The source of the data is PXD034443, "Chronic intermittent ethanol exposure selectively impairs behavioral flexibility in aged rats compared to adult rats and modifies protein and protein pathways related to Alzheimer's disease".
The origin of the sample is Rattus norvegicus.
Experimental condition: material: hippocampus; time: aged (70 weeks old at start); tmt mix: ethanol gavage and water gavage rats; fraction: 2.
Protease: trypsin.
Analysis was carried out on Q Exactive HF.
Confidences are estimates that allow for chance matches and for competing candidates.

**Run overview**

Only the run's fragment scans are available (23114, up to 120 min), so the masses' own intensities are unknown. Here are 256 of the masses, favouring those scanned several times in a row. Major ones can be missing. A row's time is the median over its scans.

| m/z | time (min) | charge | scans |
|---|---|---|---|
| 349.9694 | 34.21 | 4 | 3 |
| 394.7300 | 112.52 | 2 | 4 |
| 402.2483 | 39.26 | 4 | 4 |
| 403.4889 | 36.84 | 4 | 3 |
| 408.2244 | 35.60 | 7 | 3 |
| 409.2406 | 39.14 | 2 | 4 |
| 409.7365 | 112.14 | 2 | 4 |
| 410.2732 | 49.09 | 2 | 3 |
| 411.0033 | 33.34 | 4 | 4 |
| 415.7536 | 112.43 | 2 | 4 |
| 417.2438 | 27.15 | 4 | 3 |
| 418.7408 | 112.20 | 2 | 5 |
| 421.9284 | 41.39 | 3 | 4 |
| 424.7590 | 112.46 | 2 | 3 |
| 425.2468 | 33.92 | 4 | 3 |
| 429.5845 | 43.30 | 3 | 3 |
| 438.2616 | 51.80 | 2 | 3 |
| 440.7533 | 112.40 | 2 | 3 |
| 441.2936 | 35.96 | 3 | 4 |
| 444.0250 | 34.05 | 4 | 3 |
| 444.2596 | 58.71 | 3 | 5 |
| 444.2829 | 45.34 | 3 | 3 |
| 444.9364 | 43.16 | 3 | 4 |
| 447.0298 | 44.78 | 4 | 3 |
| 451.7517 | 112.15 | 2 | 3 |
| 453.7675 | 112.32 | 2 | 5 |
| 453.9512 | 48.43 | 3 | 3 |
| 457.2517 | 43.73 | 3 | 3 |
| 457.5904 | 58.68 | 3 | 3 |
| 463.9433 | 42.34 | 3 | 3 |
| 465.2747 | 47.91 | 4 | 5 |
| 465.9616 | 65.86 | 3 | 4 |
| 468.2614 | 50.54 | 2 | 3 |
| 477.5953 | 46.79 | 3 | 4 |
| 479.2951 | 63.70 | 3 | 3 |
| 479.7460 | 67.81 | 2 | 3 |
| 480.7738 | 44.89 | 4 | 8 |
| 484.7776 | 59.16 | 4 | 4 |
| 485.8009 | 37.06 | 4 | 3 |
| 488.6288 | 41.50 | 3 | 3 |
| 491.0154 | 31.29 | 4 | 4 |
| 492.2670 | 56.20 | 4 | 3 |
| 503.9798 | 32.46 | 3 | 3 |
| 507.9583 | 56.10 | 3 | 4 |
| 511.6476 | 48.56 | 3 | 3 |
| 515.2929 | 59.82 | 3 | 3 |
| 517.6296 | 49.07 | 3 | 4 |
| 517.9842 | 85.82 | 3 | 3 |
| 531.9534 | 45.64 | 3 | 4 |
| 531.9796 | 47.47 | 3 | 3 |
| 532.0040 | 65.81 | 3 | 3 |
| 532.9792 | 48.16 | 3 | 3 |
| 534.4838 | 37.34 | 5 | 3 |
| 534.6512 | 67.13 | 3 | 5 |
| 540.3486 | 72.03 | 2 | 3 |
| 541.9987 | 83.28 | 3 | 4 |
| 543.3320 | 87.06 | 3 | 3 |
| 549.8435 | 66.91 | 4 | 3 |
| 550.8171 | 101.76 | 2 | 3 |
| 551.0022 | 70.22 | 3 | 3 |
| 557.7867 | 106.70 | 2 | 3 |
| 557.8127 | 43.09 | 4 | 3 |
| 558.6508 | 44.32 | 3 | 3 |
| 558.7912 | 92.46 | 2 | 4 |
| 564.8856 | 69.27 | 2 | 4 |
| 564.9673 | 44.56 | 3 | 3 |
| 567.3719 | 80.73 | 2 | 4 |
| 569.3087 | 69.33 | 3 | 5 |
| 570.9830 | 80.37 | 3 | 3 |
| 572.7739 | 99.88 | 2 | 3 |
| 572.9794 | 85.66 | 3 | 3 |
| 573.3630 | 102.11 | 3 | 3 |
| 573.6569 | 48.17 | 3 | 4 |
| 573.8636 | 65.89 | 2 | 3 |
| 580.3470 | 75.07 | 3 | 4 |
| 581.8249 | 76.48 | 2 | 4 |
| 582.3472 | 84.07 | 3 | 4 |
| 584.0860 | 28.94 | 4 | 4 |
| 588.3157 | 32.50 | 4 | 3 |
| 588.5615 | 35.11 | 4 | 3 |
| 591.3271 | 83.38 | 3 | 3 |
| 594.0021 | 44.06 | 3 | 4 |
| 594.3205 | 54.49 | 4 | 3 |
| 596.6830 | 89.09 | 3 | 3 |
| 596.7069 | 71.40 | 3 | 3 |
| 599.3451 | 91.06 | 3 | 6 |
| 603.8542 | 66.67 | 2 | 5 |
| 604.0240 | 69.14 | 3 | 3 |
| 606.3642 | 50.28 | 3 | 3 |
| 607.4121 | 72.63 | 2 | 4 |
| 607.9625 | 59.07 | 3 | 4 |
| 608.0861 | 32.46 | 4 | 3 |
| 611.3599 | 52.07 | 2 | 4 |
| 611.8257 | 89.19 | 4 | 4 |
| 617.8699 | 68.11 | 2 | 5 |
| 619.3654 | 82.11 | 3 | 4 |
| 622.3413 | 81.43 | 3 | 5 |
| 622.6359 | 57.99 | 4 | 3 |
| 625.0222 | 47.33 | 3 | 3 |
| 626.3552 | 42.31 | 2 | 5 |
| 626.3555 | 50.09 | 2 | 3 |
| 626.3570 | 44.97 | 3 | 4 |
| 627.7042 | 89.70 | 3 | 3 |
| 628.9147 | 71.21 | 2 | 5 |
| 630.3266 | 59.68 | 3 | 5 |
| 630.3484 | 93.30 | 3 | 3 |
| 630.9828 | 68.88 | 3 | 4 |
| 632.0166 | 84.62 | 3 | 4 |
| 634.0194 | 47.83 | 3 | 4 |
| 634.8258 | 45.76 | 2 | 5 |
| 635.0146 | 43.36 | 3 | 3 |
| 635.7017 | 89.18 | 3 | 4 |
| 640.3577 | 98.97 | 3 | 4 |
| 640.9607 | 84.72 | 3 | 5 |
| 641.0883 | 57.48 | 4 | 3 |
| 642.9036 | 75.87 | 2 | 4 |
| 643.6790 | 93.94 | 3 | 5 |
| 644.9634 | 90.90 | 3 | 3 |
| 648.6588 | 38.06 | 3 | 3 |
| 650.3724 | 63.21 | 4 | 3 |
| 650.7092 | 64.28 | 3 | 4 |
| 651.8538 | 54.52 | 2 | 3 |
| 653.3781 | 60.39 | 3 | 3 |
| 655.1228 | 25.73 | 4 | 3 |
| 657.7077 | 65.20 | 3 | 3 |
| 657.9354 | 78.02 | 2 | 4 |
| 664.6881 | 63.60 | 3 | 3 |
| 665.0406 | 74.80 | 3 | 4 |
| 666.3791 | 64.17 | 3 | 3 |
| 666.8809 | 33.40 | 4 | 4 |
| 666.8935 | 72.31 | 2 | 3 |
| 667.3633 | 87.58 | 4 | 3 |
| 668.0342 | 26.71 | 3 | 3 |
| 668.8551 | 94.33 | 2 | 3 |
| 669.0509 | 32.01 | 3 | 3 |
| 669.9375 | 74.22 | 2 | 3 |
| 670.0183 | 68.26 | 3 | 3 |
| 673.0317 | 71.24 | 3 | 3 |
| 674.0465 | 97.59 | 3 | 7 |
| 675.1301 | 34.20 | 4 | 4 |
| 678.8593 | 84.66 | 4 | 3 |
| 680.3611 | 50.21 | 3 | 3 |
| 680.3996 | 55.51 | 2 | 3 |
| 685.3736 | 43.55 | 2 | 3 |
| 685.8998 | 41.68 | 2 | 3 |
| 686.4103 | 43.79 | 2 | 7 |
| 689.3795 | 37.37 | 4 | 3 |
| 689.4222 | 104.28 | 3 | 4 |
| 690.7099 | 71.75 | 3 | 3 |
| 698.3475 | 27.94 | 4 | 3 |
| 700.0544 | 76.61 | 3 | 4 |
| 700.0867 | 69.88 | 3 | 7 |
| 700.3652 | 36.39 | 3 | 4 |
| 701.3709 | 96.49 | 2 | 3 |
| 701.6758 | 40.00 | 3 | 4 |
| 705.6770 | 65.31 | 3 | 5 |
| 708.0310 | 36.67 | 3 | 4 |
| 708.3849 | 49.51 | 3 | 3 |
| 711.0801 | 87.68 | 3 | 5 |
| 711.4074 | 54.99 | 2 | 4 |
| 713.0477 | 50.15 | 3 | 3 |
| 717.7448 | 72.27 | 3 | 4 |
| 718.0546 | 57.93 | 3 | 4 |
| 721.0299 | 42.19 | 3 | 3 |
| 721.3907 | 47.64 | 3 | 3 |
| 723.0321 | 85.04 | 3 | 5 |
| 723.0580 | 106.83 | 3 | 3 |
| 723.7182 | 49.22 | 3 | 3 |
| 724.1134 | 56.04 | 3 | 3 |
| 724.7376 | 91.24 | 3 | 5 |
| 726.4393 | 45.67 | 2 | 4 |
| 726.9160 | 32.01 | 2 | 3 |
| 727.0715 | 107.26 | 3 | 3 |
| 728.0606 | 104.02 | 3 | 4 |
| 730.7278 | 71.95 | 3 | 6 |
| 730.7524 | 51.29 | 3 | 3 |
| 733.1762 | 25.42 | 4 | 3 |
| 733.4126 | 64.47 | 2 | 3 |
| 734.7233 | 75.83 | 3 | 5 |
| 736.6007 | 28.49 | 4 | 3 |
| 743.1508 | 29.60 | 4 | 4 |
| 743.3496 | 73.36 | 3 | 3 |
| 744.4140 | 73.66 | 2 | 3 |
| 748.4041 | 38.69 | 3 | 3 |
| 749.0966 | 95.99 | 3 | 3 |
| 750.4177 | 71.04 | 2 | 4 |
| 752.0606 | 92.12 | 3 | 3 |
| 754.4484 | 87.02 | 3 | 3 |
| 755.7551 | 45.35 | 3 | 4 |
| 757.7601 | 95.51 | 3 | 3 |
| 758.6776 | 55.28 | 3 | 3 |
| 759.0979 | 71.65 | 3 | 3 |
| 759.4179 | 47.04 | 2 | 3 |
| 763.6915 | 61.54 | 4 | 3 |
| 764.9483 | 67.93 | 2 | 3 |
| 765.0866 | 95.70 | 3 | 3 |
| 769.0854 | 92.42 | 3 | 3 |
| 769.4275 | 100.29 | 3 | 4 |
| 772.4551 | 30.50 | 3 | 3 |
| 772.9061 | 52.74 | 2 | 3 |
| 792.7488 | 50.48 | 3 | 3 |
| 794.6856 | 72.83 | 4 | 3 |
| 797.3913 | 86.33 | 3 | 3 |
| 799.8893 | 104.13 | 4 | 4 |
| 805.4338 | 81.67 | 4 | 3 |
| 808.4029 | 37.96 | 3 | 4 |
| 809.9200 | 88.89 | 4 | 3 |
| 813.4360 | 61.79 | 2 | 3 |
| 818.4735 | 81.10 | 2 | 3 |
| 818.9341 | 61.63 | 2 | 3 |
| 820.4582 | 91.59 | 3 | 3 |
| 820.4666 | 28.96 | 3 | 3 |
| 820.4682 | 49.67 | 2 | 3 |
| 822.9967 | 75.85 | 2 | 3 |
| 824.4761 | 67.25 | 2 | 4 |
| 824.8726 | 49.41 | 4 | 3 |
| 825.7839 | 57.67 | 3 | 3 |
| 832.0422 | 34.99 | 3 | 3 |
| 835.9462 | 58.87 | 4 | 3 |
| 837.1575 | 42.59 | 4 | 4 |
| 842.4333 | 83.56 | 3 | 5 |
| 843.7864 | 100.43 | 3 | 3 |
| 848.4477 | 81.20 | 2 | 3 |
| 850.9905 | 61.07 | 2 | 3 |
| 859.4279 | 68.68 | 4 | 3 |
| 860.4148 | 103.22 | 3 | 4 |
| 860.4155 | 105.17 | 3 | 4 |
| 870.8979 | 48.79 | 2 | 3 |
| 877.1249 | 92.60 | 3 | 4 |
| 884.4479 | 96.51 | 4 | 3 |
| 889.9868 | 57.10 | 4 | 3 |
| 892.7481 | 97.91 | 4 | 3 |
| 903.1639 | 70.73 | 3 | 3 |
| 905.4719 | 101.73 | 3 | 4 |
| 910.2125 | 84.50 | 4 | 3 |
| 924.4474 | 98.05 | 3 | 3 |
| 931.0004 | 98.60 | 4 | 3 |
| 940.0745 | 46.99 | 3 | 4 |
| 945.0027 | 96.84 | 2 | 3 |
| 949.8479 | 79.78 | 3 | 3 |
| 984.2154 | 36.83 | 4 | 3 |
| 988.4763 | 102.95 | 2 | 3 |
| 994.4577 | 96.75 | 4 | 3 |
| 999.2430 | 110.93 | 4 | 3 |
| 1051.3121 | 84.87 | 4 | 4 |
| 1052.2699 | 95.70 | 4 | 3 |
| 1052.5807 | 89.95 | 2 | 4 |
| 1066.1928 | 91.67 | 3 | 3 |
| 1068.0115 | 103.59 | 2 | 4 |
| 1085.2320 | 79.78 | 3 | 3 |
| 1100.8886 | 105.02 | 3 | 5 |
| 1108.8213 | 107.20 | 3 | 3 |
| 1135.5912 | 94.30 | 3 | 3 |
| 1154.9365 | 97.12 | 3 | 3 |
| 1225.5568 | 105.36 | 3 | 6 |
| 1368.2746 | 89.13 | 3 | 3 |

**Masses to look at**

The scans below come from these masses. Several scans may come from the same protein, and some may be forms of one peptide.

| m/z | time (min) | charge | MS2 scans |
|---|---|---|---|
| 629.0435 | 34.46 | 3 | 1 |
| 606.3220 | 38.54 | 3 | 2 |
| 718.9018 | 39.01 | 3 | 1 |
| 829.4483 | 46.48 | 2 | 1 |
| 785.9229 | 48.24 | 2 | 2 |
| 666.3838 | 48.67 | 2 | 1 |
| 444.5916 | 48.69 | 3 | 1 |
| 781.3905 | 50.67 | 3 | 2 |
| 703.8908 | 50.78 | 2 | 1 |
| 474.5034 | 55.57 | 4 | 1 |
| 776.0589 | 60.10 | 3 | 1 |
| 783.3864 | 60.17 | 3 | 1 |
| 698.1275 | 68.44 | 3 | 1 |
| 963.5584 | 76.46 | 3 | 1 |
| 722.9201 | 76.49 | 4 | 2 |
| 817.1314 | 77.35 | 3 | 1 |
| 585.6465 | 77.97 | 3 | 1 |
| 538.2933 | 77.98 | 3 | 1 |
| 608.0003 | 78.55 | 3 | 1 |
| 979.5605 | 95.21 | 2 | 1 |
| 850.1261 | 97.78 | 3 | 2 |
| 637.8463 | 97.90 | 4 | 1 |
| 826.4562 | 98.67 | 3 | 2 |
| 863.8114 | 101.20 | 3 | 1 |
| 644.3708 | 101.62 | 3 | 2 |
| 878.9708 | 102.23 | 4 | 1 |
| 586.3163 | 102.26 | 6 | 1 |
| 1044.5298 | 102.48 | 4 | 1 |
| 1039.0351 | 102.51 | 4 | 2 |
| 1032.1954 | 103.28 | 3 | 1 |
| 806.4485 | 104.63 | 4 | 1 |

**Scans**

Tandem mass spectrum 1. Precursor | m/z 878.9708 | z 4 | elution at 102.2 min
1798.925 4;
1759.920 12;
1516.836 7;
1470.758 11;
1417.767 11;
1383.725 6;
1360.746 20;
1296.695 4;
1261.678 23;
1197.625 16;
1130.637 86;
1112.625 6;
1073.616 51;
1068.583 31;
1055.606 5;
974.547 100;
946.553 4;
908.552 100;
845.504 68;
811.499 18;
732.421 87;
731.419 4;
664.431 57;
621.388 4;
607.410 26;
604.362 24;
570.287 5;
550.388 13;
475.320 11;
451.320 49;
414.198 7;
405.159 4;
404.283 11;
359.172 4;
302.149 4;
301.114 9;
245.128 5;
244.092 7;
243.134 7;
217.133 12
Putative peptide: [TMTpro]-VAEQLEVGMVGVNEGLISSVEC[Carbamidomethyl]PFGGVK[TMTpro]
ID confidence: secure, 99%
Protein: Succinate-semialdehyde dehydrogenase, mitochondrial (Aldh5a1, P51650)
Fragment assignments:
217.133,internal-PF-CO
243.134,internal-LE
244.092,internal-NE
245.128,internal-PF
301.114,internal-NEG
302.149,internal-PFG
359.172,internal-PFGG
404.283,b1
405.159,internal-C[Carbamidomethyl]PF
414.198,internal-NEGL
451.320,y1
475.320,b2
550.388,y2
604.362,b3
607.410,y3
664.431,y4
732.421,b4
811.499,y5
845.504,b5
908.552,y6
946.553,a6
974.547,b6
1055.606,b7-H2O
1068.583,y7
1073.616,b7
1112.625,b8-H2O
1130.637,b8
1197.625,y8
1261.678,b9
1296.695,y9
1360.746,b10
1383.725,y10
1417.767,b11
1470.758,y11
1516.836,b12
1759.920,b14
1798.925,b15-H2O

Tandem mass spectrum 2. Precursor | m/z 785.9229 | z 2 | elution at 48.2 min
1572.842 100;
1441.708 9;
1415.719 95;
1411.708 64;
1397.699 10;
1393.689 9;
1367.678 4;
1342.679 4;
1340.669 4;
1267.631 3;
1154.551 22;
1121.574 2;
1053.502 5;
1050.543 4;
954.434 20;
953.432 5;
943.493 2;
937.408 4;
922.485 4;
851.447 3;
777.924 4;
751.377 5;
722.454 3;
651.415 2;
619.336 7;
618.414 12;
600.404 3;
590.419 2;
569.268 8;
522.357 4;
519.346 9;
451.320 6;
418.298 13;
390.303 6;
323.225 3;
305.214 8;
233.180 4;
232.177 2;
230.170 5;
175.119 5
Putative peptide: [TMTpro]-ITVPASEGSSYR
ID confidence: probable, 90%
Protein: Heparan sulfate proteoglycan 2 (Hspg2, F1LTJ5)
Fragment assignments:
175.119,y1
305.214,tag ion
390.303,a1
418.298,b1
519.346,b2
569.268,y5
590.419,a3
600.404,b3-H2O
618.414,b3
953.432,y9

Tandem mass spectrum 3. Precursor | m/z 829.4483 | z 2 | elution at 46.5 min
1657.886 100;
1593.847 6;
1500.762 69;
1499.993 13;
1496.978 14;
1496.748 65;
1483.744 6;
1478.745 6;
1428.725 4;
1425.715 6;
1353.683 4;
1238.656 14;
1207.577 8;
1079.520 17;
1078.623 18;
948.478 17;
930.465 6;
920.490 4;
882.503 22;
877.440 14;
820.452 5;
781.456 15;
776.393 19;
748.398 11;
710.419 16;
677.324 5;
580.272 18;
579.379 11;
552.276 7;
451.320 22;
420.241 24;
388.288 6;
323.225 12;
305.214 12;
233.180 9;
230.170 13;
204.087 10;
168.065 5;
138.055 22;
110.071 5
Putative peptide: [TMTpro]-DC[Carbamidomethyl]PVTAMQK[TMTpro]
ID confidence: secure, 99%
Protein: Cyclic AMP-dependent transcription factor ATF-2 (Atf2, Q00969)
Fragment assignments:
305.214,tag ion
420.241,b1
451.320,y1
552.276,a2
579.379,y2
580.272,b2
677.324,b3
710.419,y3
748.398,a4
776.393,b4
781.456,y4
877.440,b5
882.503,y5
930.465,b6-H2O
948.478,b6
1078.623,y7
1079.520,b7
1207.577,b8
1238.656,y8
1657.886,precursor

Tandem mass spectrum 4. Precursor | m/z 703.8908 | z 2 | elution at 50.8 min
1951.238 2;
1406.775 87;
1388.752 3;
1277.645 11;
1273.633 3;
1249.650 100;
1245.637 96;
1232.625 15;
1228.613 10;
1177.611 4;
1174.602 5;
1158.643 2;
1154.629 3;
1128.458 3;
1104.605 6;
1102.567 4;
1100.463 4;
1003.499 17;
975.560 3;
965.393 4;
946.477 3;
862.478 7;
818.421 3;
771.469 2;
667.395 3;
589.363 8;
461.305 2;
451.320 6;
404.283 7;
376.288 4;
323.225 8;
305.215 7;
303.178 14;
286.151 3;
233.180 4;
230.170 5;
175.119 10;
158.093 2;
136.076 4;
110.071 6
Putative peptide: [TMTpro]-VGQIC[Carbamidomethyl]LEQR
ID confidence: secure, 99%
Protein: RasGEF domain family, member 1A (Rasgef1a, A0ABK0LHK1)
Fragment assignments:
158.093,y1-NH3
175.119,y1
286.151,y2-NH3
303.178,y2
305.215,tag ion
376.288,a1
404.283,b1
461.305,b2
589.363,b3
818.421,y6
862.478,b5
946.477,y7
975.560,b6
1003.499,y8
1104.605,b7
1406.775,precursor

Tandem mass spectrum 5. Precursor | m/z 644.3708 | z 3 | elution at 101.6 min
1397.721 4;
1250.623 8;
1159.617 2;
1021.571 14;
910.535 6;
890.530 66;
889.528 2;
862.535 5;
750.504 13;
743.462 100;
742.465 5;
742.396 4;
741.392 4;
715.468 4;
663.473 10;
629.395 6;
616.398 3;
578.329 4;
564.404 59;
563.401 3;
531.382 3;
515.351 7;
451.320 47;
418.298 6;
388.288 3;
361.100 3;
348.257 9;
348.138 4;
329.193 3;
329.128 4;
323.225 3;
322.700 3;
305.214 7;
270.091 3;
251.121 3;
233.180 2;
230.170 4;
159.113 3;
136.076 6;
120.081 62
Putative peptide: [TMTpro]-PLEVFMC[Carbamidomethyl]SVLK[TMTpro]
ID confidence: secure, 99%
Protein: Small COPII coat GTPase SAR1B (Sar1b, Q5HZY2)
Fragment assignments:
120.081,imm(F)
305.214,tag ion
451.320,y1
515.351,b2
564.404,y2
616.398,a3
663.473,y3
715.468,a4
743.462,b4
750.504,y4
862.535,a5
890.530,b5
910.535,y5
1021.571,b6
1250.623,b8-H2O

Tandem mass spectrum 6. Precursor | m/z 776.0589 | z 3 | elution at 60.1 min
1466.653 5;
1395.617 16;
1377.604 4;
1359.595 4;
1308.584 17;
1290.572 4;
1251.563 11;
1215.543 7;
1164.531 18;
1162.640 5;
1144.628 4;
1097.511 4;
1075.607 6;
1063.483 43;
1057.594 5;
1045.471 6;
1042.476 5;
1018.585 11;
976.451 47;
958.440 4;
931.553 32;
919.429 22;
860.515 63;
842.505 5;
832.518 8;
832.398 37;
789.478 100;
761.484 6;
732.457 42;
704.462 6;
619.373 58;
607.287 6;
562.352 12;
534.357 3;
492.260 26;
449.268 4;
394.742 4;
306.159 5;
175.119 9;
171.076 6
Putative peptide: [TMTpro]-SGLGLGAASGSTSGSGPADSVMR
ID confidence: secure, 99%
Protein: Microtubule-associated protein 6 (Map6, Q63560)
Fragment assignments:
175.119,y1
306.159,y2
449.268,b2
492.260,y4
534.357,a3
562.352,b3
607.287,y5
619.373,b4
704.462,a5
732.457,b5
761.484,a6
789.478,b6
832.398,y8
832.518,a7
842.505,b7-H2O
860.515,b7
919.429,y9
931.553,b8
958.440,y10-H2O
976.451,y10
1018.585,b9
1045.471,y11-H2O
1057.594,b10-H2O
1063.483,y11
1075.607,b10
1144.628,b11-H2O
1162.640,b11
1164.531,y12
1251.563,y13
1290.572,y14-H2O
1308.584,y14
1377.604,y15-H2O
1395.617,y15
1466.653,y16

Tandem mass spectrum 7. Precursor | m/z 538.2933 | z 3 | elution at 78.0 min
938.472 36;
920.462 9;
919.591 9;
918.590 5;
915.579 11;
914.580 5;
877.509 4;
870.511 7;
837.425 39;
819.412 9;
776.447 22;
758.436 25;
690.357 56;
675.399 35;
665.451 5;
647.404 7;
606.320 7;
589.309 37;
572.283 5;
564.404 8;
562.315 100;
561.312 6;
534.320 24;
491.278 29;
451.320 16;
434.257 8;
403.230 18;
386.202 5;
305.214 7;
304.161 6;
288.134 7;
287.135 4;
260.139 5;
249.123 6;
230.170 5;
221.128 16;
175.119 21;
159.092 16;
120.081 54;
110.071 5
Putative peptide: [TMTpro]-EGAITFTWVER
ID confidence: secure, 99%
Protein: Signal transducer and activator of transcription 1 (Stat1, A0A0G2JX93)
Fragment assignments:
120.081,imm(F)
159.092,imm(W)
175.119,y1
221.128,internal-TF-CO
249.123,internal-TF
260.139,internal-TW-CO
287.135,y2-NH3
288.134,internal-TW
304.161,y2
305.214,tag ion
386.202,y3-NH3
403.230,y3
434.257,b1
491.278,b2
534.320,a3
562.315,b3
572.283,y4-NH3
589.309,y4
647.404,a4
675.399,b4
690.357,y5
758.436,b5-H2O
776.447,b5
819.412,y6-H2O
837.425,y6
920.462,y7-H2O
938.472,y7

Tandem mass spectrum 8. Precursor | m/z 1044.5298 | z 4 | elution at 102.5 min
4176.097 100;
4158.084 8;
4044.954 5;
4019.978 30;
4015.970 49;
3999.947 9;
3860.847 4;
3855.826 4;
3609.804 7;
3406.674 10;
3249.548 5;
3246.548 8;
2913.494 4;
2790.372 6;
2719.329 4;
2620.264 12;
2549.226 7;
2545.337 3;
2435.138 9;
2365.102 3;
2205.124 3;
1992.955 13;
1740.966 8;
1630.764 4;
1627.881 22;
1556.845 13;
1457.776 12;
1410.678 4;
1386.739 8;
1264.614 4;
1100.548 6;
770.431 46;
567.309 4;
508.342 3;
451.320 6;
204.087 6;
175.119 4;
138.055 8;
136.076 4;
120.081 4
Putative peptide: [TMTpro]-FDK[TMTpro]EEEAVAIANAADVGLAGYFYSQDPAQIWR + a sodium ion in place of a proton (+21.982 Da) (site open)
ID confidence: uncertain, 40%
Protein: Succinate-semialdehyde dehydrogenase, mitochondrial (Aldh5a1, P51650), if the peptide is right
Fragment assignments:
120.081,imm(F)
136.076,imm(Y)
175.119,y1
567.309,b2
770.431,y6
1100.548,y9
1386.739,b6
1410.678,y11
1457.776,b7
1556.845,b8
1627.881,b9
1630.764,y13
1740.966,b10
2205.124,b15
2435.138,y22
2545.337,b19

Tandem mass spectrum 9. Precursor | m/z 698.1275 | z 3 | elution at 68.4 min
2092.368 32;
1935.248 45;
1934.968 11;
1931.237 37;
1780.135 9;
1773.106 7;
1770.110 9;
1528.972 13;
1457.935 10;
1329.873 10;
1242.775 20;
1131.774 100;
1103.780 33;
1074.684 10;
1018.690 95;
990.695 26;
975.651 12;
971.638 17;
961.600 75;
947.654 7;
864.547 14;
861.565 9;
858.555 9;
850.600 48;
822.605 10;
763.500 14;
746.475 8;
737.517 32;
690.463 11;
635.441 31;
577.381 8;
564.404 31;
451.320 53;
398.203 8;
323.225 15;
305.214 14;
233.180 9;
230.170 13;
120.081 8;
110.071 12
Putative peptide: [TMTpro]-K[TMTpro]LPALPTQALK[TMTpro]
ID confidence: secure, 99%
Protein: FERM domain containing 4A (Frmd4a, A0A8I6AR03)
Fragment assignments:
305.214,tag ion
398.203,internal-PTQA
451.320,y1
564.404,y2
635.441,y3
737.517,b1
746.475,y4-NH3
763.500,y4
822.605,a2
850.600,b2
864.547,y5
947.654,b3
961.600,y6
990.695,a4
1018.690,b4
1074.684,y7
1103.780,a5
1131.774,b5
1242.775,y9
1329.873,b7
1457.935,b8
1528.972,b9
2092.368,precursor

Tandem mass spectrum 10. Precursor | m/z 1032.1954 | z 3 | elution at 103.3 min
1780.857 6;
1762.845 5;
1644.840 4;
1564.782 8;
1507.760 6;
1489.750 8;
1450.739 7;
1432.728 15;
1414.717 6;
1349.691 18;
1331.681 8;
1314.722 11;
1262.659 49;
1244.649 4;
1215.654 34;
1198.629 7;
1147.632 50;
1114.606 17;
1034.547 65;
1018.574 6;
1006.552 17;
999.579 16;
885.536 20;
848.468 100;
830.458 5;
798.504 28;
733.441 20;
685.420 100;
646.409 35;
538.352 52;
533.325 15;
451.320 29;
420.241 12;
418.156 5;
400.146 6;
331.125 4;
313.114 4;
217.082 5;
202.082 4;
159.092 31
Putative peptide: [TMTpro]-DLLSDWLDSTGGSEVTDNSIFSK[TMTpro]
ID confidence: secure, 99%
Protein: Cysteine--tRNA ligase, cytoplasmic (Cars1, A6HYC6)
Fragment assignments:
159.092,imm(W)
202.082,internal-NS
217.082,internal-SE
313.114,internal-TDN-H2O
331.125,internal-TDN
418.156,internal-TDNS
420.241,b1
451.320,y1
533.325,b2
538.352,y2
646.409,b3
685.420,y3
733.441,b4
798.504,y4
830.458,b5-H2O
848.468,b5
885.536,y5
999.579,y6
1006.552,a6
1034.547,b6
1114.606,y7
1147.632,b7
1198.629,y8-NH3
1215.654,y8
1244.649,b8-H2O
1262.659,b8
1314.722,y9
1331.681,b9-H2O
1349.691,b9
1432.728,b10-H2O
1450.739,b10
1489.750,b11-H2O
1507.760,b11
1564.782,b12
1644.840,y13
1762.845,b14-H2O
1780.857,b14

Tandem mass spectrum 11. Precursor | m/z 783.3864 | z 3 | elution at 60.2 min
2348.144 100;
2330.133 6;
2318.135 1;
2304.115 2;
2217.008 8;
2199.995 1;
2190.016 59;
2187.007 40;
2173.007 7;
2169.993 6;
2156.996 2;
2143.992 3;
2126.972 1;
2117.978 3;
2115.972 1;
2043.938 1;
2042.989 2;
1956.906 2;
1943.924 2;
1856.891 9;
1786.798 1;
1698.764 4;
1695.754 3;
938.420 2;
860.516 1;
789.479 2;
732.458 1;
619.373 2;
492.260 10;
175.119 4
Putative peptide: [TMTpro]-SGLGLGAASGSTSGSGPADSVMR and a sodium ion in place of a proton (+21.982 Da), position not fixed by the fragments
ID confidence: uncertain, 40%
Protein: Microtubule-associated protein 6 (Map6, Q63560), if the peptide is right
Fragment assignments:
175.119,y1
492.260,y4
619.373,b4
732.458,b5
789.479,b6
860.516,b7
1786.798,y20
1856.891,b19
1943.924,b20
1956.906,y22
2042.989,b21
2348.144,precursor

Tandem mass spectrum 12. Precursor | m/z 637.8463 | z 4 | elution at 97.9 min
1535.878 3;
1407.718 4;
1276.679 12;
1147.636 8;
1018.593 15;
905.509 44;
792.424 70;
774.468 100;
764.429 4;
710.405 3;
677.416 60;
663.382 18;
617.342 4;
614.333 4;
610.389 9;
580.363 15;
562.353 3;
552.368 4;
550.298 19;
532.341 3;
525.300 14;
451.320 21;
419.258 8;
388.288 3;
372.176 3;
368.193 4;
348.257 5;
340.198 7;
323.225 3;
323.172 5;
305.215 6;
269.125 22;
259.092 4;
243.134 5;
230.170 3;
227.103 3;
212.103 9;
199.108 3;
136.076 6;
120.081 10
Putative peptide: [TMTpro]-NMLELLEEMPNGVPPEK[TMTpro]
ID confidence: secure, 99%
Protein: Cyclin-dependent kinase-like 5 (Cdkl5, A0A8I5ZVL4)
Fragment assignments:
199.108,internal-PE-CO
212.103,internal-PN
227.103,internal-PE
243.134,internal-LE
259.092,internal-EE
269.125,internal-PNG
305.215,tag ion
368.193,internal-PNGV
372.176,internal-LEE
419.258,b1
451.320,y1
550.298,b2
562.353,y2-H2O
580.363,y2
663.382,b3
677.416,y3
764.429,a4
774.468,y4
792.424,b4
905.509,b5
1018.593,b6
1147.636,b7
1276.679,b8
1407.718,b9

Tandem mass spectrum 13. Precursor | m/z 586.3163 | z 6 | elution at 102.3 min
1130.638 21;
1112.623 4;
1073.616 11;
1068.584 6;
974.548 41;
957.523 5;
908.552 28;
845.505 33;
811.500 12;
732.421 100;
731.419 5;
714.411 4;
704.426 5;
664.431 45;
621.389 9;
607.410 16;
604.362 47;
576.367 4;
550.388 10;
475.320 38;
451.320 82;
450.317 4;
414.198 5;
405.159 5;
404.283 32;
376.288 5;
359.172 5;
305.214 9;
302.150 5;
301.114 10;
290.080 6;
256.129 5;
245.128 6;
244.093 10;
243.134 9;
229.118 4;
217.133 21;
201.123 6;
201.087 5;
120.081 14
Same neutral mass as scan 1, in a different charge state and at about the same time. Shared peaks include that scan's b8, y1, y2, y3, y4, y5, y6 and y7.
Putative peptide: [TMTpro]-VAEQLEVGMVGVNEGLISSVEC[Carbamidomethyl]PFGGVK[TMTpro]
ID confidence: secure, 99%
Protein: Succinate-semialdehyde dehydrogenase, mitochondrial (Aldh5a1, P51650)
Fragment assignments:
120.081,imm(F)
201.087,internal-AE
201.123,internal-IS
217.133,internal-PF-CO
229.118,internal-EV
243.134,internal-LE
244.093,internal-NE
245.128,internal-PF
290.080,internal-EC[Carbamidomethyl]
301.114,internal-NEG
302.150,internal-PFG
305.214,tag ion
359.172,internal-PFGG
376.288,a1
404.283,b1
405.159,internal-C[Carbamidomethyl]PF
414.198,internal-NEGL
451.320,y1
475.320,b2
550.388,y2
576.367,a3
604.362,b3
607.410,y3
664.431,y4
704.426,a4
714.411,b4-H2O
732.421,b4
811.500,y5
845.505,b5
908.552,y6
957.523,b6-NH3
974.548,b6
1068.584,y7
1073.616,b7
1112.623,b8-H2O
1130.638,b8

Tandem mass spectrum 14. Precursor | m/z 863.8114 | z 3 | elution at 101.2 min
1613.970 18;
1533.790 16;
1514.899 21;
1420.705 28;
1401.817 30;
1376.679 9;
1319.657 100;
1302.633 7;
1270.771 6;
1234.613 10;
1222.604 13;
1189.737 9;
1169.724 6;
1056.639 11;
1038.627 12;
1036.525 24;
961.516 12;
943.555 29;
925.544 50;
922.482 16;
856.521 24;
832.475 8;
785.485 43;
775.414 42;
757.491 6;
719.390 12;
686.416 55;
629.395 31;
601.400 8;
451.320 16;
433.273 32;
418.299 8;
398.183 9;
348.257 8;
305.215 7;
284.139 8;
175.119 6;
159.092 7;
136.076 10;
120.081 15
Putative peptide: [TMTpro]-QPVGVASIITPWNFPSAMITR
ID confidence: secure, 99%
Protein: Succinate-semialdehyde dehydrogenase, mitochondrial (Aldh5a1, P51650)
Fragment assignments:
120.081,imm(F)
159.092,imm(W)
175.119,y1
284.139,internal-PW
305.215,tag ion
398.183,internal-PWN
433.273,b1
601.400,a3
629.395,b3
686.416,b4
757.491,a5
775.414,y7
785.485,b5
856.521,b6
922.482,y8
925.544,b7-H2O
943.555,b7
1036.525,y9
1038.627,b8-H2O
1056.639,b8
1169.724,b9
1222.604,y10
1270.771,b10
1302.633,y11-NH3
1319.657,y11
1420.705,y12
1533.790,y13

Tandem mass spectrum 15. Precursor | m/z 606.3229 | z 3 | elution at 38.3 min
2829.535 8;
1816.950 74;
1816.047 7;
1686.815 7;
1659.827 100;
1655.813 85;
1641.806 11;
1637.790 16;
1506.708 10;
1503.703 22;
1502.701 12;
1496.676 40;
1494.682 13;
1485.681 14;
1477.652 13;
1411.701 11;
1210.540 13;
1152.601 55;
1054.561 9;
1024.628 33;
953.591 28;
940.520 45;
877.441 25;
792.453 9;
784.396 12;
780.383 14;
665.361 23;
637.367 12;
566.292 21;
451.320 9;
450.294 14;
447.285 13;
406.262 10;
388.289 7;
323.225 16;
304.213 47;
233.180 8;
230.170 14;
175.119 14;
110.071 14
Putative peptide: [TMTpro]-TC[Carbamidomethyl]VPDMSDK[TMTpro]R
ID confidence: secure, 99%
Protein: Diacylglycerol kinase alpha (Dgka, P51556)
Fragment assignments:
175.119,y1
304.213,y2++
406.262,b1
566.292,b2
637.367,a3
665.361,b3
792.453,y4-NH3
877.441,b5
940.520,y5
1152.601,y7
1210.540,b8
1411.701,y9
1816.950,precursor

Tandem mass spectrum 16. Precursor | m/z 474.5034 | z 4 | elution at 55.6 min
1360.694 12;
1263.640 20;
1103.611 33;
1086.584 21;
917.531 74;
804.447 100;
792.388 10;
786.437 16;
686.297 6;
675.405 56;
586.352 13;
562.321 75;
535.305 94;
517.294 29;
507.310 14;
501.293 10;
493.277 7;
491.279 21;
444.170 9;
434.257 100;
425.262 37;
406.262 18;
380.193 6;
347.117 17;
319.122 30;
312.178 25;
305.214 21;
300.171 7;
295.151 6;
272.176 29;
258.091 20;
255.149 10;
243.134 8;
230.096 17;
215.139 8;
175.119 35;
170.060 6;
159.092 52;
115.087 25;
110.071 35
Putative peptide: [TMTpro]-ETPC[Carbamidomethyl]WIEIHLHR
ID confidence: secure, 99%
Protein: Mothers against decapentaplegic homolog 4 (Smad4, O70437)
Fragment assignments:
110.071,imm(H)
159.092,imm(W)
175.119,y1
215.139,internal-IE-CO
230.096,internal-PC[Carbamidomethyl]-CO
243.134,internal-IE
258.091,internal-PC[Carbamidomethyl]
272.176,internal-WI-CO
295.151,y2-NH3
300.171,internal-WI
305.214,tag ion
312.178,y2
319.122,internal-C[Carbamidomethyl]W-CO
347.117,internal-C[Carbamidomethyl]W
380.193,internal-EIH
406.262,a1
425.262,y3
434.257,b1
444.170,internal-PC[Carbamidomethyl]W
493.277,internal-IEIH
501.293,internal-IHLH
507.310,a2
517.294,b2-H2O
535.305,b2
562.321,y4
675.405,y5
686.297,internal-PC[Carbamidomethyl]WIE
786.437,y6-H2O
792.388,b4
804.447,y6
917.531,y7
1086.584,y8-NH3
1103.611,y8
1263.640,y9
1360.694,y10

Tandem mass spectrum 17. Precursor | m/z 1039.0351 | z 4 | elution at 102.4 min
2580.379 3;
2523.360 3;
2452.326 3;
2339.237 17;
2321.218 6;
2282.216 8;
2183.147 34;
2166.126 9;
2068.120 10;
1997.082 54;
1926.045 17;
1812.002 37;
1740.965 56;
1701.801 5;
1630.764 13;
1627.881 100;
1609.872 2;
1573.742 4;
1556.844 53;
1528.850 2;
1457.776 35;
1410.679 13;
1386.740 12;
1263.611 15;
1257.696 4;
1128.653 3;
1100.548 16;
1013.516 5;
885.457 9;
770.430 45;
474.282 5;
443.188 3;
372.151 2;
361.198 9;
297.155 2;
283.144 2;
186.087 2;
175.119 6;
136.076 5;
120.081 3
Putative peptide: [TMTpro]-FDK[TMTpro]EEEAVAIANAADVGLAGYFYSQDPAQIWR
ID confidence: secure, 99%
Protein: Succinate-semialdehyde dehydrogenase, mitochondrial (Aldh5a1, P51650)
Fragment assignments:
120.081,imm(F)
136.076,imm(Y)
175.119,y1
186.087,internal-AN
297.155,internal-PAQ
361.198,y2
372.151,internal-NAAD
474.282,y3
770.430,y6
885.457,y7
1013.516,y8
1100.548,y9
1128.653,b4
1257.696,b5
1263.611,y10
1386.740,b6
1410.679,y11
1457.776,b7
1528.850,a8
1556.844,b8
1573.742,y12
1609.872,b9-H2O
1627.881,b9
1630.764,y13
1701.801,y14
1740.965,b10
1812.002,b11
1926.045,b12
1997.082,b13
2068.120,b14
2166.126,b15-NH3
2183.147,b15
2282.216,b16
2321.218,b17-H2O
2339.237,b17
2452.326,b18
2523.360,b19
2580.379,b20

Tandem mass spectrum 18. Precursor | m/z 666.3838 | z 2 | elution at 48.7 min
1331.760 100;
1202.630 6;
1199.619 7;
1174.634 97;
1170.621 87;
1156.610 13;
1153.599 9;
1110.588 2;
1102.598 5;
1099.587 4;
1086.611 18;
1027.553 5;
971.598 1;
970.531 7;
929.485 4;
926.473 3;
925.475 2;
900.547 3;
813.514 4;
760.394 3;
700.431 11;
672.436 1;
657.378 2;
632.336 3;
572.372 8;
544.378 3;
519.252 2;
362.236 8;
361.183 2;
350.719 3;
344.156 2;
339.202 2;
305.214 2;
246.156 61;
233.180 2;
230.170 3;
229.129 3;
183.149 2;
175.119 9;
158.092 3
Putative peptide: [TMTpro]-GPIQLSADAR
ID confidence: secure, 99%
Protein: Microtubule-associated protein 6 (Map6, Q63560)
Fragment assignments:
158.092,y1-NH3
175.119,y1
229.129,y2-NH3
246.156,y2
305.214,tag ion
339.202,internal-PIQ
344.156,y3-NH3
361.183,y3
362.236,b1
519.252,y5
544.378,a3
572.372,b3
632.336,y6
657.378,precursor-H2O++
672.436,a4
700.431,b4
760.394,y7
813.514,b5
900.547,b6
970.531,y9
1086.611,b8
1331.760,precursor

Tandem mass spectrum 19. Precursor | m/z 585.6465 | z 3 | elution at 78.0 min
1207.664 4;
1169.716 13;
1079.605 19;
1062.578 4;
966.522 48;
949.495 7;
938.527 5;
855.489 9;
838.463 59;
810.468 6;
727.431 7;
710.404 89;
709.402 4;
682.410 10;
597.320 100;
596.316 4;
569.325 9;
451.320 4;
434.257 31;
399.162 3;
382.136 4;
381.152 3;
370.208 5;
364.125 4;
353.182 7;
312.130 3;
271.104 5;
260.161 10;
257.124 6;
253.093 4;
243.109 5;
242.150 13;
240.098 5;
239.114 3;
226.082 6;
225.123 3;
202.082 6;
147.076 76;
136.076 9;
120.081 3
Putative peptide: [TMTpro]-EYLQQLQNSSLQ
ID confidence: secure, 99%
Protein: Cysteine--tRNA ligase, cytoplasmic (Cars1, A6HYC6)
Fragment assignments:
136.076,imm(Y)
147.076,y1
202.082,internal-NS
242.150,y2-H2O
243.109,internal-QN
257.124,internal-QQ
260.161,y2
370.208,internal-LQQ
434.257,b1
569.325,a2
597.320,b2
682.410,a3
710.404,b3
810.468,a4
838.463,b4
938.527,a5
949.495,b5-NH3
966.522,b5
1062.578,b6-NH3
1079.605,b6
1207.664,b7

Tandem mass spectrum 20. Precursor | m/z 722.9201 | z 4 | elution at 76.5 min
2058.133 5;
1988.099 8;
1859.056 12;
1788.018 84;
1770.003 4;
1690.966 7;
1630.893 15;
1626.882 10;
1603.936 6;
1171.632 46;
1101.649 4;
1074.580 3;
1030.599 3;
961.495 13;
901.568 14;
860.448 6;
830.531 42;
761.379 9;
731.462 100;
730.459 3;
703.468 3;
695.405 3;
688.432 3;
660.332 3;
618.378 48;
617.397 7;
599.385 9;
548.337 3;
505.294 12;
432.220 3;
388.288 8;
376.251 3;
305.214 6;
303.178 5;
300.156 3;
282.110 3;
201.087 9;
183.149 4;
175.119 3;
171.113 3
Putative peptide: [TMTpro]-AELLVAEAPSK[TMTpro]PITVTVEEQR
ID confidence: secure, 99%
Protein: Heparan sulfate proteoglycan 2 (Hspg2, F1LTJ5)
Fragment assignments:
171.113,internal-VA
175.119,y1
201.087,internal-AE
300.156,internal-VAE
303.178,y2
305.214,tag ion
376.251,b1
432.220,y3
505.294,b2
599.385,internal-PSK[TMTpro]-H2O
617.397,internal-PSK[TMTpro]
618.378,b3
660.332,y5
688.432,internal-APSK[TMTpro]
703.468,a4
731.462,b4
761.379,y6
830.531,b5
860.448,y7
901.568,b6
961.495,y8
1074.580,y9
1101.649,b8
1171.632,y10
1603.936,y11
1690.966,y12
1770.003,y13-H2O
1788.018,y13
1859.056,y14
1988.099,y15

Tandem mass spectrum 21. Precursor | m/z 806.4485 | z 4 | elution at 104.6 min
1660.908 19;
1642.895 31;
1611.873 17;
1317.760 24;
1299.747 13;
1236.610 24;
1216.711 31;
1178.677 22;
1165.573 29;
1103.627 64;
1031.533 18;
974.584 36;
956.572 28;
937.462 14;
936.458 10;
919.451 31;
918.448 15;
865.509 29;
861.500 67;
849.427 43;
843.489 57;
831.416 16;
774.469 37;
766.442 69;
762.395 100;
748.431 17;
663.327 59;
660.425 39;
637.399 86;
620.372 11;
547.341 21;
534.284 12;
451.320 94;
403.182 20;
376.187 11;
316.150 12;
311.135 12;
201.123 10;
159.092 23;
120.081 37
Putative peptide: [TMTpro]-ELLNSIELTQNTLINDELVEWK[TMTpro]
ID confidence: secure, 99%
Protein: Signal transducer and activator of transcription 1 (Stat1, A0A0G2JX93)
Fragment assignments:
159.092,imm(W)
201.123,internal-SI
451.320,y1
547.341,b2
620.372,y2-NH3
637.399,y2
660.425,b3
748.431,y3-H2O
766.442,y3
774.469,b4
843.489,b5-H2O
861.500,b5
865.509,y4
956.572,b6-H2O
974.584,b6
1103.627,b7
1216.711,b8
1299.747,b9-H2O
1317.760,b9
1642.895,b12-H2O
1660.908,b12

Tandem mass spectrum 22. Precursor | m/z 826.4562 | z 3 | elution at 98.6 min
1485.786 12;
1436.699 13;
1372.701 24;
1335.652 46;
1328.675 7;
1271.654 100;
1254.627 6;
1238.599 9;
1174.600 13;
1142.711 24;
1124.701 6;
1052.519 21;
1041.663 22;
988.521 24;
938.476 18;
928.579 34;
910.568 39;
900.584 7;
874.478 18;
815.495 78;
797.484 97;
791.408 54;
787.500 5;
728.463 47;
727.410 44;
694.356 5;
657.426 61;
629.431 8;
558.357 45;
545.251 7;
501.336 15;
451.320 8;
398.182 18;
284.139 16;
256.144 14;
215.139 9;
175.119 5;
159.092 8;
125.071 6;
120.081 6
Putative peptide: [TMTpro]-PVGVASIITPWNFPSAM[Oxidation]ITR
ID confidence: secure, 98%
Protein: Succinate-semialdehyde dehydrogenase, mitochondrial (Aldh5a1, P51650)
Fragment assignments:
120.081,imm(F)
159.092,imm(W)
175.119,y1
215.139,internal-IT
256.144,internal-PW-CO
284.139,internal-PW
398.182,internal-PWN
501.336,b2
545.251,internal-PWNF
558.357,b3
629.431,a4
657.426,b4
694.356,y6
727.410,y7-CH4SO
728.463,b5
787.500,a6
791.408,y7
797.484,b6-H2O
815.495,b6
874.478,y8-CH4SO
900.584,a7
910.568,b7-H2O
928.579,b7
938.476,y8
988.521,y9-CH4SO
1041.663,b8
1052.519,y9
1124.701,b9-H2O
1142.711,b9
1174.600,y10-CH4SO
1238.599,y10
1271.654,y11-CH4SO
1335.652,y11
1372.701,y12-CH4SO
1436.699,y12
1485.786,y13-CH4SO

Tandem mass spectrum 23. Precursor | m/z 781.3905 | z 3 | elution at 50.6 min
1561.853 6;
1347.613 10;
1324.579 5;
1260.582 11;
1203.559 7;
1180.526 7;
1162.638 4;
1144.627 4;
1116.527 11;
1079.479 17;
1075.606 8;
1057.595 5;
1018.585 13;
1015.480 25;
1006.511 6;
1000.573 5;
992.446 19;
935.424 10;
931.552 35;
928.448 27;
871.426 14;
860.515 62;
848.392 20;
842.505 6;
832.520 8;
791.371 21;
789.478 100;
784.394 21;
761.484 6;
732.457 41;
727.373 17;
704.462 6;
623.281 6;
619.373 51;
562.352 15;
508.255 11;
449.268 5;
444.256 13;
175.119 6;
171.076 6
Compared with scan 6, the neutral mass is about 15.99 Da heavier. The peaks in common include that scan's b5, b6, b7, b8, b9, b10, b11 and y1. Shifted by that mass: that scan's y4 to 508.255, y5 to 623.281, y8 to 848.392, y9 to 935.424, y10 to 992.446.
Putative peptide: [TMTpro]-SGLGLGAASGSTSGSGPADSVM[Oxidation]R
ID confidence: secure, 99%
Protein: Microtubule-associated protein 6 (Map6, Q63560)
Fragment assignments:
175.119,y1
444.256,y4-CH4SO
449.268,b2
508.255,y4
562.352,b3
619.373,b4
623.281,y5
704.462,a5
727.373,y7-CH4SO
732.457,b5
761.484,a6
784.394,y8-CH4SO
789.478,b6
791.371,y7
832.520,a7
842.505,b7-H2O
848.392,y8
860.515,b7
871.426,y9-CH4SO
928.448,y10-CH4SO
931.552,b8
935.424,y9
992.446,y10
1000.573,b9-H2O
1015.480,y11-CH4SO
1018.585,b9
1057.595,b10-H2O
1075.606,b10
1079.479,y11
1116.527,y12-CH4SO
1144.627,b11-H2O
1162.638,b11
1180.526,y12
1203.559,y13-CH4SO
1260.582,y14-CH4SO
1324.579,y14
1347.613,y15-CH4SO

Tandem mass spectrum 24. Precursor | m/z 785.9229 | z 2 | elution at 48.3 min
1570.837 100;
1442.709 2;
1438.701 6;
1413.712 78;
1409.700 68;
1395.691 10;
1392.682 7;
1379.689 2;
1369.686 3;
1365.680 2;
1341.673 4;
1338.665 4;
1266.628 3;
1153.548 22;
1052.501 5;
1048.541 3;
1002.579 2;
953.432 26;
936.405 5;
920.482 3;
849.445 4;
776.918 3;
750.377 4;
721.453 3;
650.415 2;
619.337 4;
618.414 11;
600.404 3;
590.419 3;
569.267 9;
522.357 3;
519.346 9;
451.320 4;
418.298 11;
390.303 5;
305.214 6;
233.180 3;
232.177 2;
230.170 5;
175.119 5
The same precursor as scan 2 and at about the same time. Shared peaks include scan 2's b1, b2, b3, y1, y5 and y9.
Putative peptide: [TMTpro]-ITVPASEGSSYR
ID confidence: probable, 90%
Protein: Heparan sulfate proteoglycan 2 (Hspg2, F1LTJ5)
Fragment assignments:
175.119,y1
305.214,tag ion
390.303,a1
418.298,b1
519.346,b2
569.267,y5
590.419,a3
600.404,b3-H2O
618.414,b3
776.918,precursor-H2O++
936.405,y9-NH3
953.432,y9
1002.579,b7
1052.501,y10
1153.548,y11
1570.837,precursor
Another precursor seems to contribute: [TMTpro]-GAADMVAQAK[TMTpro] (2+, m/z 785.45): y1 451.320, y2 522.357, b4 619.337, y3 650.415, y4 721.453, b5 750.377, b6 849.445, b7 920.482, b8 1048.541

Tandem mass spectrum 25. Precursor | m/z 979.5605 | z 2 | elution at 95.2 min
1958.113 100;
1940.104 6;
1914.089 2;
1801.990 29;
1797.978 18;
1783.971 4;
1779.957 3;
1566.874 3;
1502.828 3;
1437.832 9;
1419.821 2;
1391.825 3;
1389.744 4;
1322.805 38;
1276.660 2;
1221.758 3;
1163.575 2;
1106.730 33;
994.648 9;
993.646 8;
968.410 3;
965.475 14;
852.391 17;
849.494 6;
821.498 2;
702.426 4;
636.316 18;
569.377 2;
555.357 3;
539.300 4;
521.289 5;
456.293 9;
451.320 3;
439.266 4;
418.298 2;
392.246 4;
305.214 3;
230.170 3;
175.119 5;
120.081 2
Putative peptide: [TMTpro]-SEN[Deamidated]TDIPTLLIPAIR
ID confidence: secure, 99%
Protein: Heparan sulfate proteoglycan 2 (Hspg2, F1LTJ5)
Fragment assignments:
175.119,y1
305.214,tag ion
392.246,b1
439.266,y4-NH3
456.293,y4
521.289,b2
569.377,y5
636.316,b3
852.391,b5
965.475,b6
993.646,y9
994.648,y9 isotope
1106.730,y10
1163.575,b8
1221.758,y11
1276.660,b9
1322.805,y12
1389.744,b10
1419.821,y13-H2O
1437.832,y13
1502.828,b11
1566.874,y14
1958.113,precursor

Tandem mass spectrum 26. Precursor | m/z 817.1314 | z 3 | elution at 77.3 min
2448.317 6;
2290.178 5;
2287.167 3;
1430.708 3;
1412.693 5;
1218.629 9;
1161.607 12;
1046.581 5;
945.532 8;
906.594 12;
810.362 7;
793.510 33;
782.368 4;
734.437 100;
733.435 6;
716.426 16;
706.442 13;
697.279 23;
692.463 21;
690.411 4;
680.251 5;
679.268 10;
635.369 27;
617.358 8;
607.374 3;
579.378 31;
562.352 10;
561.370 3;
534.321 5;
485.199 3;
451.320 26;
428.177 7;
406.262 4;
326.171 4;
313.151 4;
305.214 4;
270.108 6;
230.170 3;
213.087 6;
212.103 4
Putative peptide: [TMTpro]-TQTVPNTDGPDLLTLQK[TMTpro]
ID confidence: secure, 99%
Protein: Cyclin-dependent kinase-like 5 (Cdkl5, A0A8I5ZVL4)
Fragment assignments:
212.103,internal-PN
213.087,internal-PD
270.108,internal-DGP
305.214,tag ion
313.151,internal-PNT
326.171,internal-PDL
406.262,b1
428.177,internal-PNTD
451.320,y1
485.199,internal-PNTDG
534.321,b2
561.370,y2-H2O
562.352,y2-NH3
579.378,y2
607.374,a3
617.358,b3-H2O
635.369,b3
692.463,y3
706.442,a4
716.426,b4-H2O
734.437,b4
793.510,y4
906.594,y5
945.532,b6
1046.581,b7
1161.607,b8
1218.629,b9
1412.693,b11-H2O
1430.708,b11

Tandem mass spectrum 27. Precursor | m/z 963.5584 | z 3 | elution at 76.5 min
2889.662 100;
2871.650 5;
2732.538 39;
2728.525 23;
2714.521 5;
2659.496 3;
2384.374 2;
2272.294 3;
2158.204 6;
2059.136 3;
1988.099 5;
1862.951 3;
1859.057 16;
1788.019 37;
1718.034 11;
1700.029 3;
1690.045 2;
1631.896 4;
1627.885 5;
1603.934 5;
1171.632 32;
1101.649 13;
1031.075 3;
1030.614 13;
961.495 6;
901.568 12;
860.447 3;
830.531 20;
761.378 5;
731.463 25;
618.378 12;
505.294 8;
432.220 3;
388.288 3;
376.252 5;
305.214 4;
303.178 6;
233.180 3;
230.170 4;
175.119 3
The same neutral mass as scan 20, in a different charge state and at about the same time. Shared peaks include scan 20's y6, y7, y8, y10, y11, y13, y14 and y15.
Putative peptide: [TMTpro]-AELLVAEAPSK[TMTpro]PITVTVEEQR
ID confidence: secure, 99%
Protein: Heparan sulfate proteoglycan 2 (Hspg2, F1LTJ5)
Fragment assignments:
175.119,y1
303.178,y2
305.214,tag ion
376.252,b1
432.220,y3
505.294,b2
618.378,b3
731.463,b4
761.378,y6
830.531,b5
860.447,y7
901.568,b6
961.495,y8
1030.614,b7
1101.649,b8
1171.632,y10
1603.934,y11
1690.045,a11
1700.029,b11-H2O
1718.034,b11
1788.019,y13
1859.057,y14
1988.099,y15
2059.136,y16
2158.204,y17
2384.374,y19

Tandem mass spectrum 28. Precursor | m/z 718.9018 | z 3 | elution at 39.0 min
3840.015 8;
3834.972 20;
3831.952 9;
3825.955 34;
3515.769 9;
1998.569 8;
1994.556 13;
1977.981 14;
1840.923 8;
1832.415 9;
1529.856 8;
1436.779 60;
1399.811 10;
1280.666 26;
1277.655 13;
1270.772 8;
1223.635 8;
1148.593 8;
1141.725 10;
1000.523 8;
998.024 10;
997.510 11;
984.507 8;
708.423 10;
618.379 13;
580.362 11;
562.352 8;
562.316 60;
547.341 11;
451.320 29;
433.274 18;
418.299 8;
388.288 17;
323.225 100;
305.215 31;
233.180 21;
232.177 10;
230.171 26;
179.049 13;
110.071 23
Putative peptide: not identified

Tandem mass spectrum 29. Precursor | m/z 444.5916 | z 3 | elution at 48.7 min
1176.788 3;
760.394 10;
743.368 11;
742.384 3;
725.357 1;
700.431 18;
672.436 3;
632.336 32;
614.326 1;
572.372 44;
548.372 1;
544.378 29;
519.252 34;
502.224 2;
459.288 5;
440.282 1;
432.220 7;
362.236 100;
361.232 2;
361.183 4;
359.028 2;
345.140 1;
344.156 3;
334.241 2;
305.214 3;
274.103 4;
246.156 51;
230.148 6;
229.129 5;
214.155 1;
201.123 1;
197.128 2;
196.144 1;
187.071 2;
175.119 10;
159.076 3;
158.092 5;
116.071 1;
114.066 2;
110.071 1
The same neutral mass as scan 18, at another charge and at about the same time. Shared peaks include scan 18's b3, b4, y1, y2, y3, y5, y6 and y7.
Putative peptide: [TMTpro]-GPIQLSADAR
ID confidence: secure, 99%
Protein: Microtubule-associated protein 6 (Map6, Q63560)
Fragment assignments:
158.092,y1-NH3
159.076,internal-SA
175.119,y1
187.071,internal-AD
201.123,internal-LS
229.129,y2-NH3
246.156,y2
274.103,internal-SAD
305.214,tag ion
334.241,a1
344.156,y3-NH3
345.140,internal-SADA
361.183,y3
362.236,b1
432.220,y4
459.288,b2
502.224,y5-NH3
519.252,y5
544.378,a3
572.372,b3
614.326,y6-H2O
632.336,y6
672.436,a4
700.431,b4
742.384,y7-H2O
743.368,y7-NH3
760.394,y7

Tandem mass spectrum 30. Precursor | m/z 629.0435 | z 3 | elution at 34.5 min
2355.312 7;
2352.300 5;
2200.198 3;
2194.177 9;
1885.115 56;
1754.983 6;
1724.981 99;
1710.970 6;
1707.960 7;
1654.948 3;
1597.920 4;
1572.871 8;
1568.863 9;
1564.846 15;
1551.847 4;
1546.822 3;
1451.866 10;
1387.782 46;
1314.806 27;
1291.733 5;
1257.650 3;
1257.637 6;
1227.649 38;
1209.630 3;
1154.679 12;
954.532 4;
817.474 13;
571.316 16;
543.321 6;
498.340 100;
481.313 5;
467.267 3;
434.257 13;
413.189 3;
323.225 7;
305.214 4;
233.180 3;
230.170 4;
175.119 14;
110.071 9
Putative peptide: [TMTpro]-EHPATK[TMTpro]DPLLR
ID confidence: secure, 99%
Protein: Protein tweety homolog (Ttyh3, A0A0G2K0W3)
Fragment assignments:
110.071,imm(H)
175.119,y1
305.214,tag ion
434.257,b1
481.313,y4-NH3
498.340,y4
543.321,a2
571.316,b2
817.474,internal-PATK[TMTpro]D
1314.806,y9
1387.782,b7
1451.866,y10
1597.920,b9
1885.115,precursor

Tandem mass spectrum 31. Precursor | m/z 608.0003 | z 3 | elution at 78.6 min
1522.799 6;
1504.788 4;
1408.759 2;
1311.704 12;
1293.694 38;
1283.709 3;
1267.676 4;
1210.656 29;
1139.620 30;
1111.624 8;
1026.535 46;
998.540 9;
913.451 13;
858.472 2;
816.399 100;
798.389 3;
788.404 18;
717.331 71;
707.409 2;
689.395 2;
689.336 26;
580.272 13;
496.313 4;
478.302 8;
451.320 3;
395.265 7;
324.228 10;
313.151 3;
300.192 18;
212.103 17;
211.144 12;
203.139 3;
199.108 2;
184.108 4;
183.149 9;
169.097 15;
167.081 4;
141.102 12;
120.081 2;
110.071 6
Putative peptide: [TMTpro]-C[Carbamidomethyl]DHVPLLATPNPAL
ID confidence: secure, 99%
Protein: Solute carrier family 22 member 17 (Slc22a17, Q9P290)
Fragment assignments:
110.071,imm(H)
141.102,internal-PA-CO
169.097,internal-PA
183.149,internal-PL-CO
184.108,internal-PN-CO
199.108,internal-TP
203.139,y2
211.144,internal-PL
212.103,internal-PN
300.192,y3
313.151,internal-TPN
324.228,internal-PLL
395.265,internal-PLLA
496.313,internal-PLLAT
580.272,b2
689.336,a3
717.331,b3
788.404,a4
798.389,b4-H2O
816.399,b4
913.451,b5
998.540,a6
1026.535,b6
1111.624,a7
1139.620,b7
1210.656,b8
1283.709,a9
1293.694,b9-H2O
1311.704,b9
1408.759,b10
1504.788,b11-H2O
1522.799,b11

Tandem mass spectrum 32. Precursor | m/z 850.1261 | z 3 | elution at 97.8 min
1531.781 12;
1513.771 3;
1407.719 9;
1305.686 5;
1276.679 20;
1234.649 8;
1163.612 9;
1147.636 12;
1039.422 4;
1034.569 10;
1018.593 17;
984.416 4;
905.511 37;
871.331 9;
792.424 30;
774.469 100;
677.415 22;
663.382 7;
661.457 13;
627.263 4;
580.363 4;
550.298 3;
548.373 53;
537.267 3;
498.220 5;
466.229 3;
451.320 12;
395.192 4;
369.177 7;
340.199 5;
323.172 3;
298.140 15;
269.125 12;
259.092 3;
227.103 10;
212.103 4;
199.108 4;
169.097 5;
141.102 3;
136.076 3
The same neutral mass as scan 12, in a different charge state and at about the same time. The peaks in common include scan 12's b6, b7, b8, b9, y1, y2, y3 and y4.
Putative peptide: [TMTpro]-NMLELLEEMPNGVPPEK[TMTpro]
ID confidence: secure, 99%
Protein: Cyclin-dependent kinase-like 5 (Cdkl5, A0A8I5ZVL4)
Fragment assignments:
199.108,internal-PE-CO
212.103,internal-PN
227.103,internal-PE
259.092,internal-EE
269.125,internal-PNG
451.320,y1
550.298,b2
580.363,y2
663.382,b3
677.415,y3
774.469,y4
792.424,b4
905.511,b5
1018.593,b6
1147.636,b7
1276.679,b8
1407.719,b9

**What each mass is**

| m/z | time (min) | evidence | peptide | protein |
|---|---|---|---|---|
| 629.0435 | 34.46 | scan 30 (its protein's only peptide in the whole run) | [TMTpro]-EHPATK[TMTpro]DPLLR | Ttyh3 (rests on one peptide) |
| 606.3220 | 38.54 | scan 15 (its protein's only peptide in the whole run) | [TMTpro]-TC[Carbamidomethyl]VPDMSDK[TMTpro]R | Dgka (rests on one peptide) |
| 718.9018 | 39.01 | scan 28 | unknown | - |
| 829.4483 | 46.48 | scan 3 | [TMTpro]-DC[Carbamidomethyl]PVTAMQK[TMTpro] | Atf2 |
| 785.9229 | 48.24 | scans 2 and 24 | [TMTpro]-ITVPASEGSSYR | Hspg2 |
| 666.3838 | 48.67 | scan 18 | [TMTpro]-GPIQLSADAR | Map6 |
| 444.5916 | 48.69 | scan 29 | [TMTpro]-GPIQLSADAR | Map6 |
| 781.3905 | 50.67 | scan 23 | [TMTpro]-SGLGLGAASGSTSGSGPADSVM[Oxidation]R | Map6 |
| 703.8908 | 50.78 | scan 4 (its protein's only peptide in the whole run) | [TMTpro]-VGQIC[Carbamidomethyl]LEQR | Rasgef1a (rests on one peptide) |
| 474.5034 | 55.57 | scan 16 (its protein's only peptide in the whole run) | [TMTpro]-ETPC[Carbamidomethyl]WIEIHLHR | Smad4 (rests on one peptide) |
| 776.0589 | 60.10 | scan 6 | [TMTpro]-SGLGLGAASGSTSGSGPADSVMR | Map6 |
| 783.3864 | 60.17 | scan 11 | [TMTpro]-SGLGLGAASGSTSGSGPADSVMR plus a sodium ion in place of a proton (+21.982 Da), site not determined (only a guess) | Map6, if the peptide is right |
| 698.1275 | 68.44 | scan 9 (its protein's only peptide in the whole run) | [TMTpro]-K[TMTpro]LPALPTQALK[TMTpro] | Frmd4a (rests on one peptide) |
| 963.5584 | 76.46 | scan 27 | [TMTpro]-AELLVAEAPSK[TMTpro]PITVTVEEQR | Hspg2 |
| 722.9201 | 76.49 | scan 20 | [TMTpro]-AELLVAEAPSK[TMTpro]PITVTVEEQR | Hspg2 |
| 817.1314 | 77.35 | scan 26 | [TMTpro]-TQTVPNTDGPDLLTLQK[TMTpro] | Cdkl5 |
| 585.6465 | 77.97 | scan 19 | [TMTpro]-EYLQQLQNSSLQ | Cars1 |
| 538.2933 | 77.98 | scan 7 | [TMTpro]-EGAITFTWVER | Stat1 |
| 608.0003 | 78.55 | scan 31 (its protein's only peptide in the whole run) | [TMTpro]-C[Carbamidomethyl]DHVPLLATPNPAL | Slc22a17 (rests on one peptide) |
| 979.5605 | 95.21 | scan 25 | [TMTpro]-SEN[Deamidated]TDIPTLLIPAIR | Hspg2 |
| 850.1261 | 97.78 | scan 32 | [TMTpro]-NMLELLEEMPNGVPPEK[TMTpro] | Cdkl5 |
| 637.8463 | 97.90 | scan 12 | [TMTpro]-NMLELLEEMPNGVPPEK[TMTpro] | Cdkl5 |
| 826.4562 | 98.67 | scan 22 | [TMTpro]-PVGVASIITPWNFPSAM[Oxidation]ITR | Aldh5a1 |
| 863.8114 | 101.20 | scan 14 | [TMTpro]-QPVGVASIITPWNFPSAMITR | Aldh5a1 |
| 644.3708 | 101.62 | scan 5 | [TMTpro]-PLEVFMC[Carbamidomethyl]SVLK[TMTpro] | Sar1b |
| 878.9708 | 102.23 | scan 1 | [TMTpro]-VAEQLEVGMVGVNEGLISSVEC[Carbamidomethyl]PFGGVK[TMTpro] | Aldh5a1 |
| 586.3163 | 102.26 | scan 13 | [TMTpro]-VAEQLEVGMVGVNEGLISSVEC[Carbamidomethyl]PFGGVK[TMTpro] | Aldh5a1 |
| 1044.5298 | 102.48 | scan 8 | [TMTpro]-FDK[TMTpro]EEEAVAIANAADVGLAGYFYSQDPAQIWR and a sodium ion in place of a proton (+21.982 Da), position not fixed by the fragments (only a guess) | Aldh5a1, if the peptide is right |
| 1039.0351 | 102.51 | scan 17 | [TMTpro]-FDK[TMTpro]EEEAVAIANAADVGLAGYFYSQDPAQIWR | Aldh5a1 |
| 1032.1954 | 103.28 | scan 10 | [TMTpro]-DLLSDWLDSTGGSEVTDNSIFSK[TMTpro] | Cars1 |
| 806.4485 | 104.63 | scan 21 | [TMTpro]-ELLNSIELTQNTLINDELVEWK[TMTpro] | Stat1 |

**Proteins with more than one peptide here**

- Scans 1, 13, 14, 17 and 22: 4 peptides of Succinate-semialdehyde dehydrogenase, mitochondrial (Aldh5a1, P51650). These scans cover residues 181-201 and 437-496 of its 523 residues. Scan 8 may belong here too.
- Scans 2, 20, 24, 25 and 27: 3 peptides of Heparan sulfate proteoglycan 2 (Hspg2, F1LTJ5). These scans cover residues 1774-1794, 2017-2031 and 3020-3031 of its 4408 residues.
- Scans 6, 18, 23 and 29: 2 peptides of Microtubule-associated protein 6 (Map6, Q63560). These scans cover residues 98-120 and 202-211 of its 952 residues. Scan 11 may belong here too.
- Scans 7 and 21: 2 peptides of Signal transducer and activator of transcription 1 (Stat1, A0A0G2JX93). These scans cover residues 663-684 and 1007-1017 of its 1205 residues.
- Scans 10 and 19: 2 peptides of Cysteine--tRNA ligase, cytoplasmic (Cars1, A6HYC6). These scans cover residues 275-297 and 820-831 of its 831 residues.
- Scans 12, 26 and 32: 2 peptides of Cyclin-dependent kinase-like 5 (Cdkl5, A0A8I5ZVL4). These scans cover residues 95-111 and 829-845 of its 999 residues.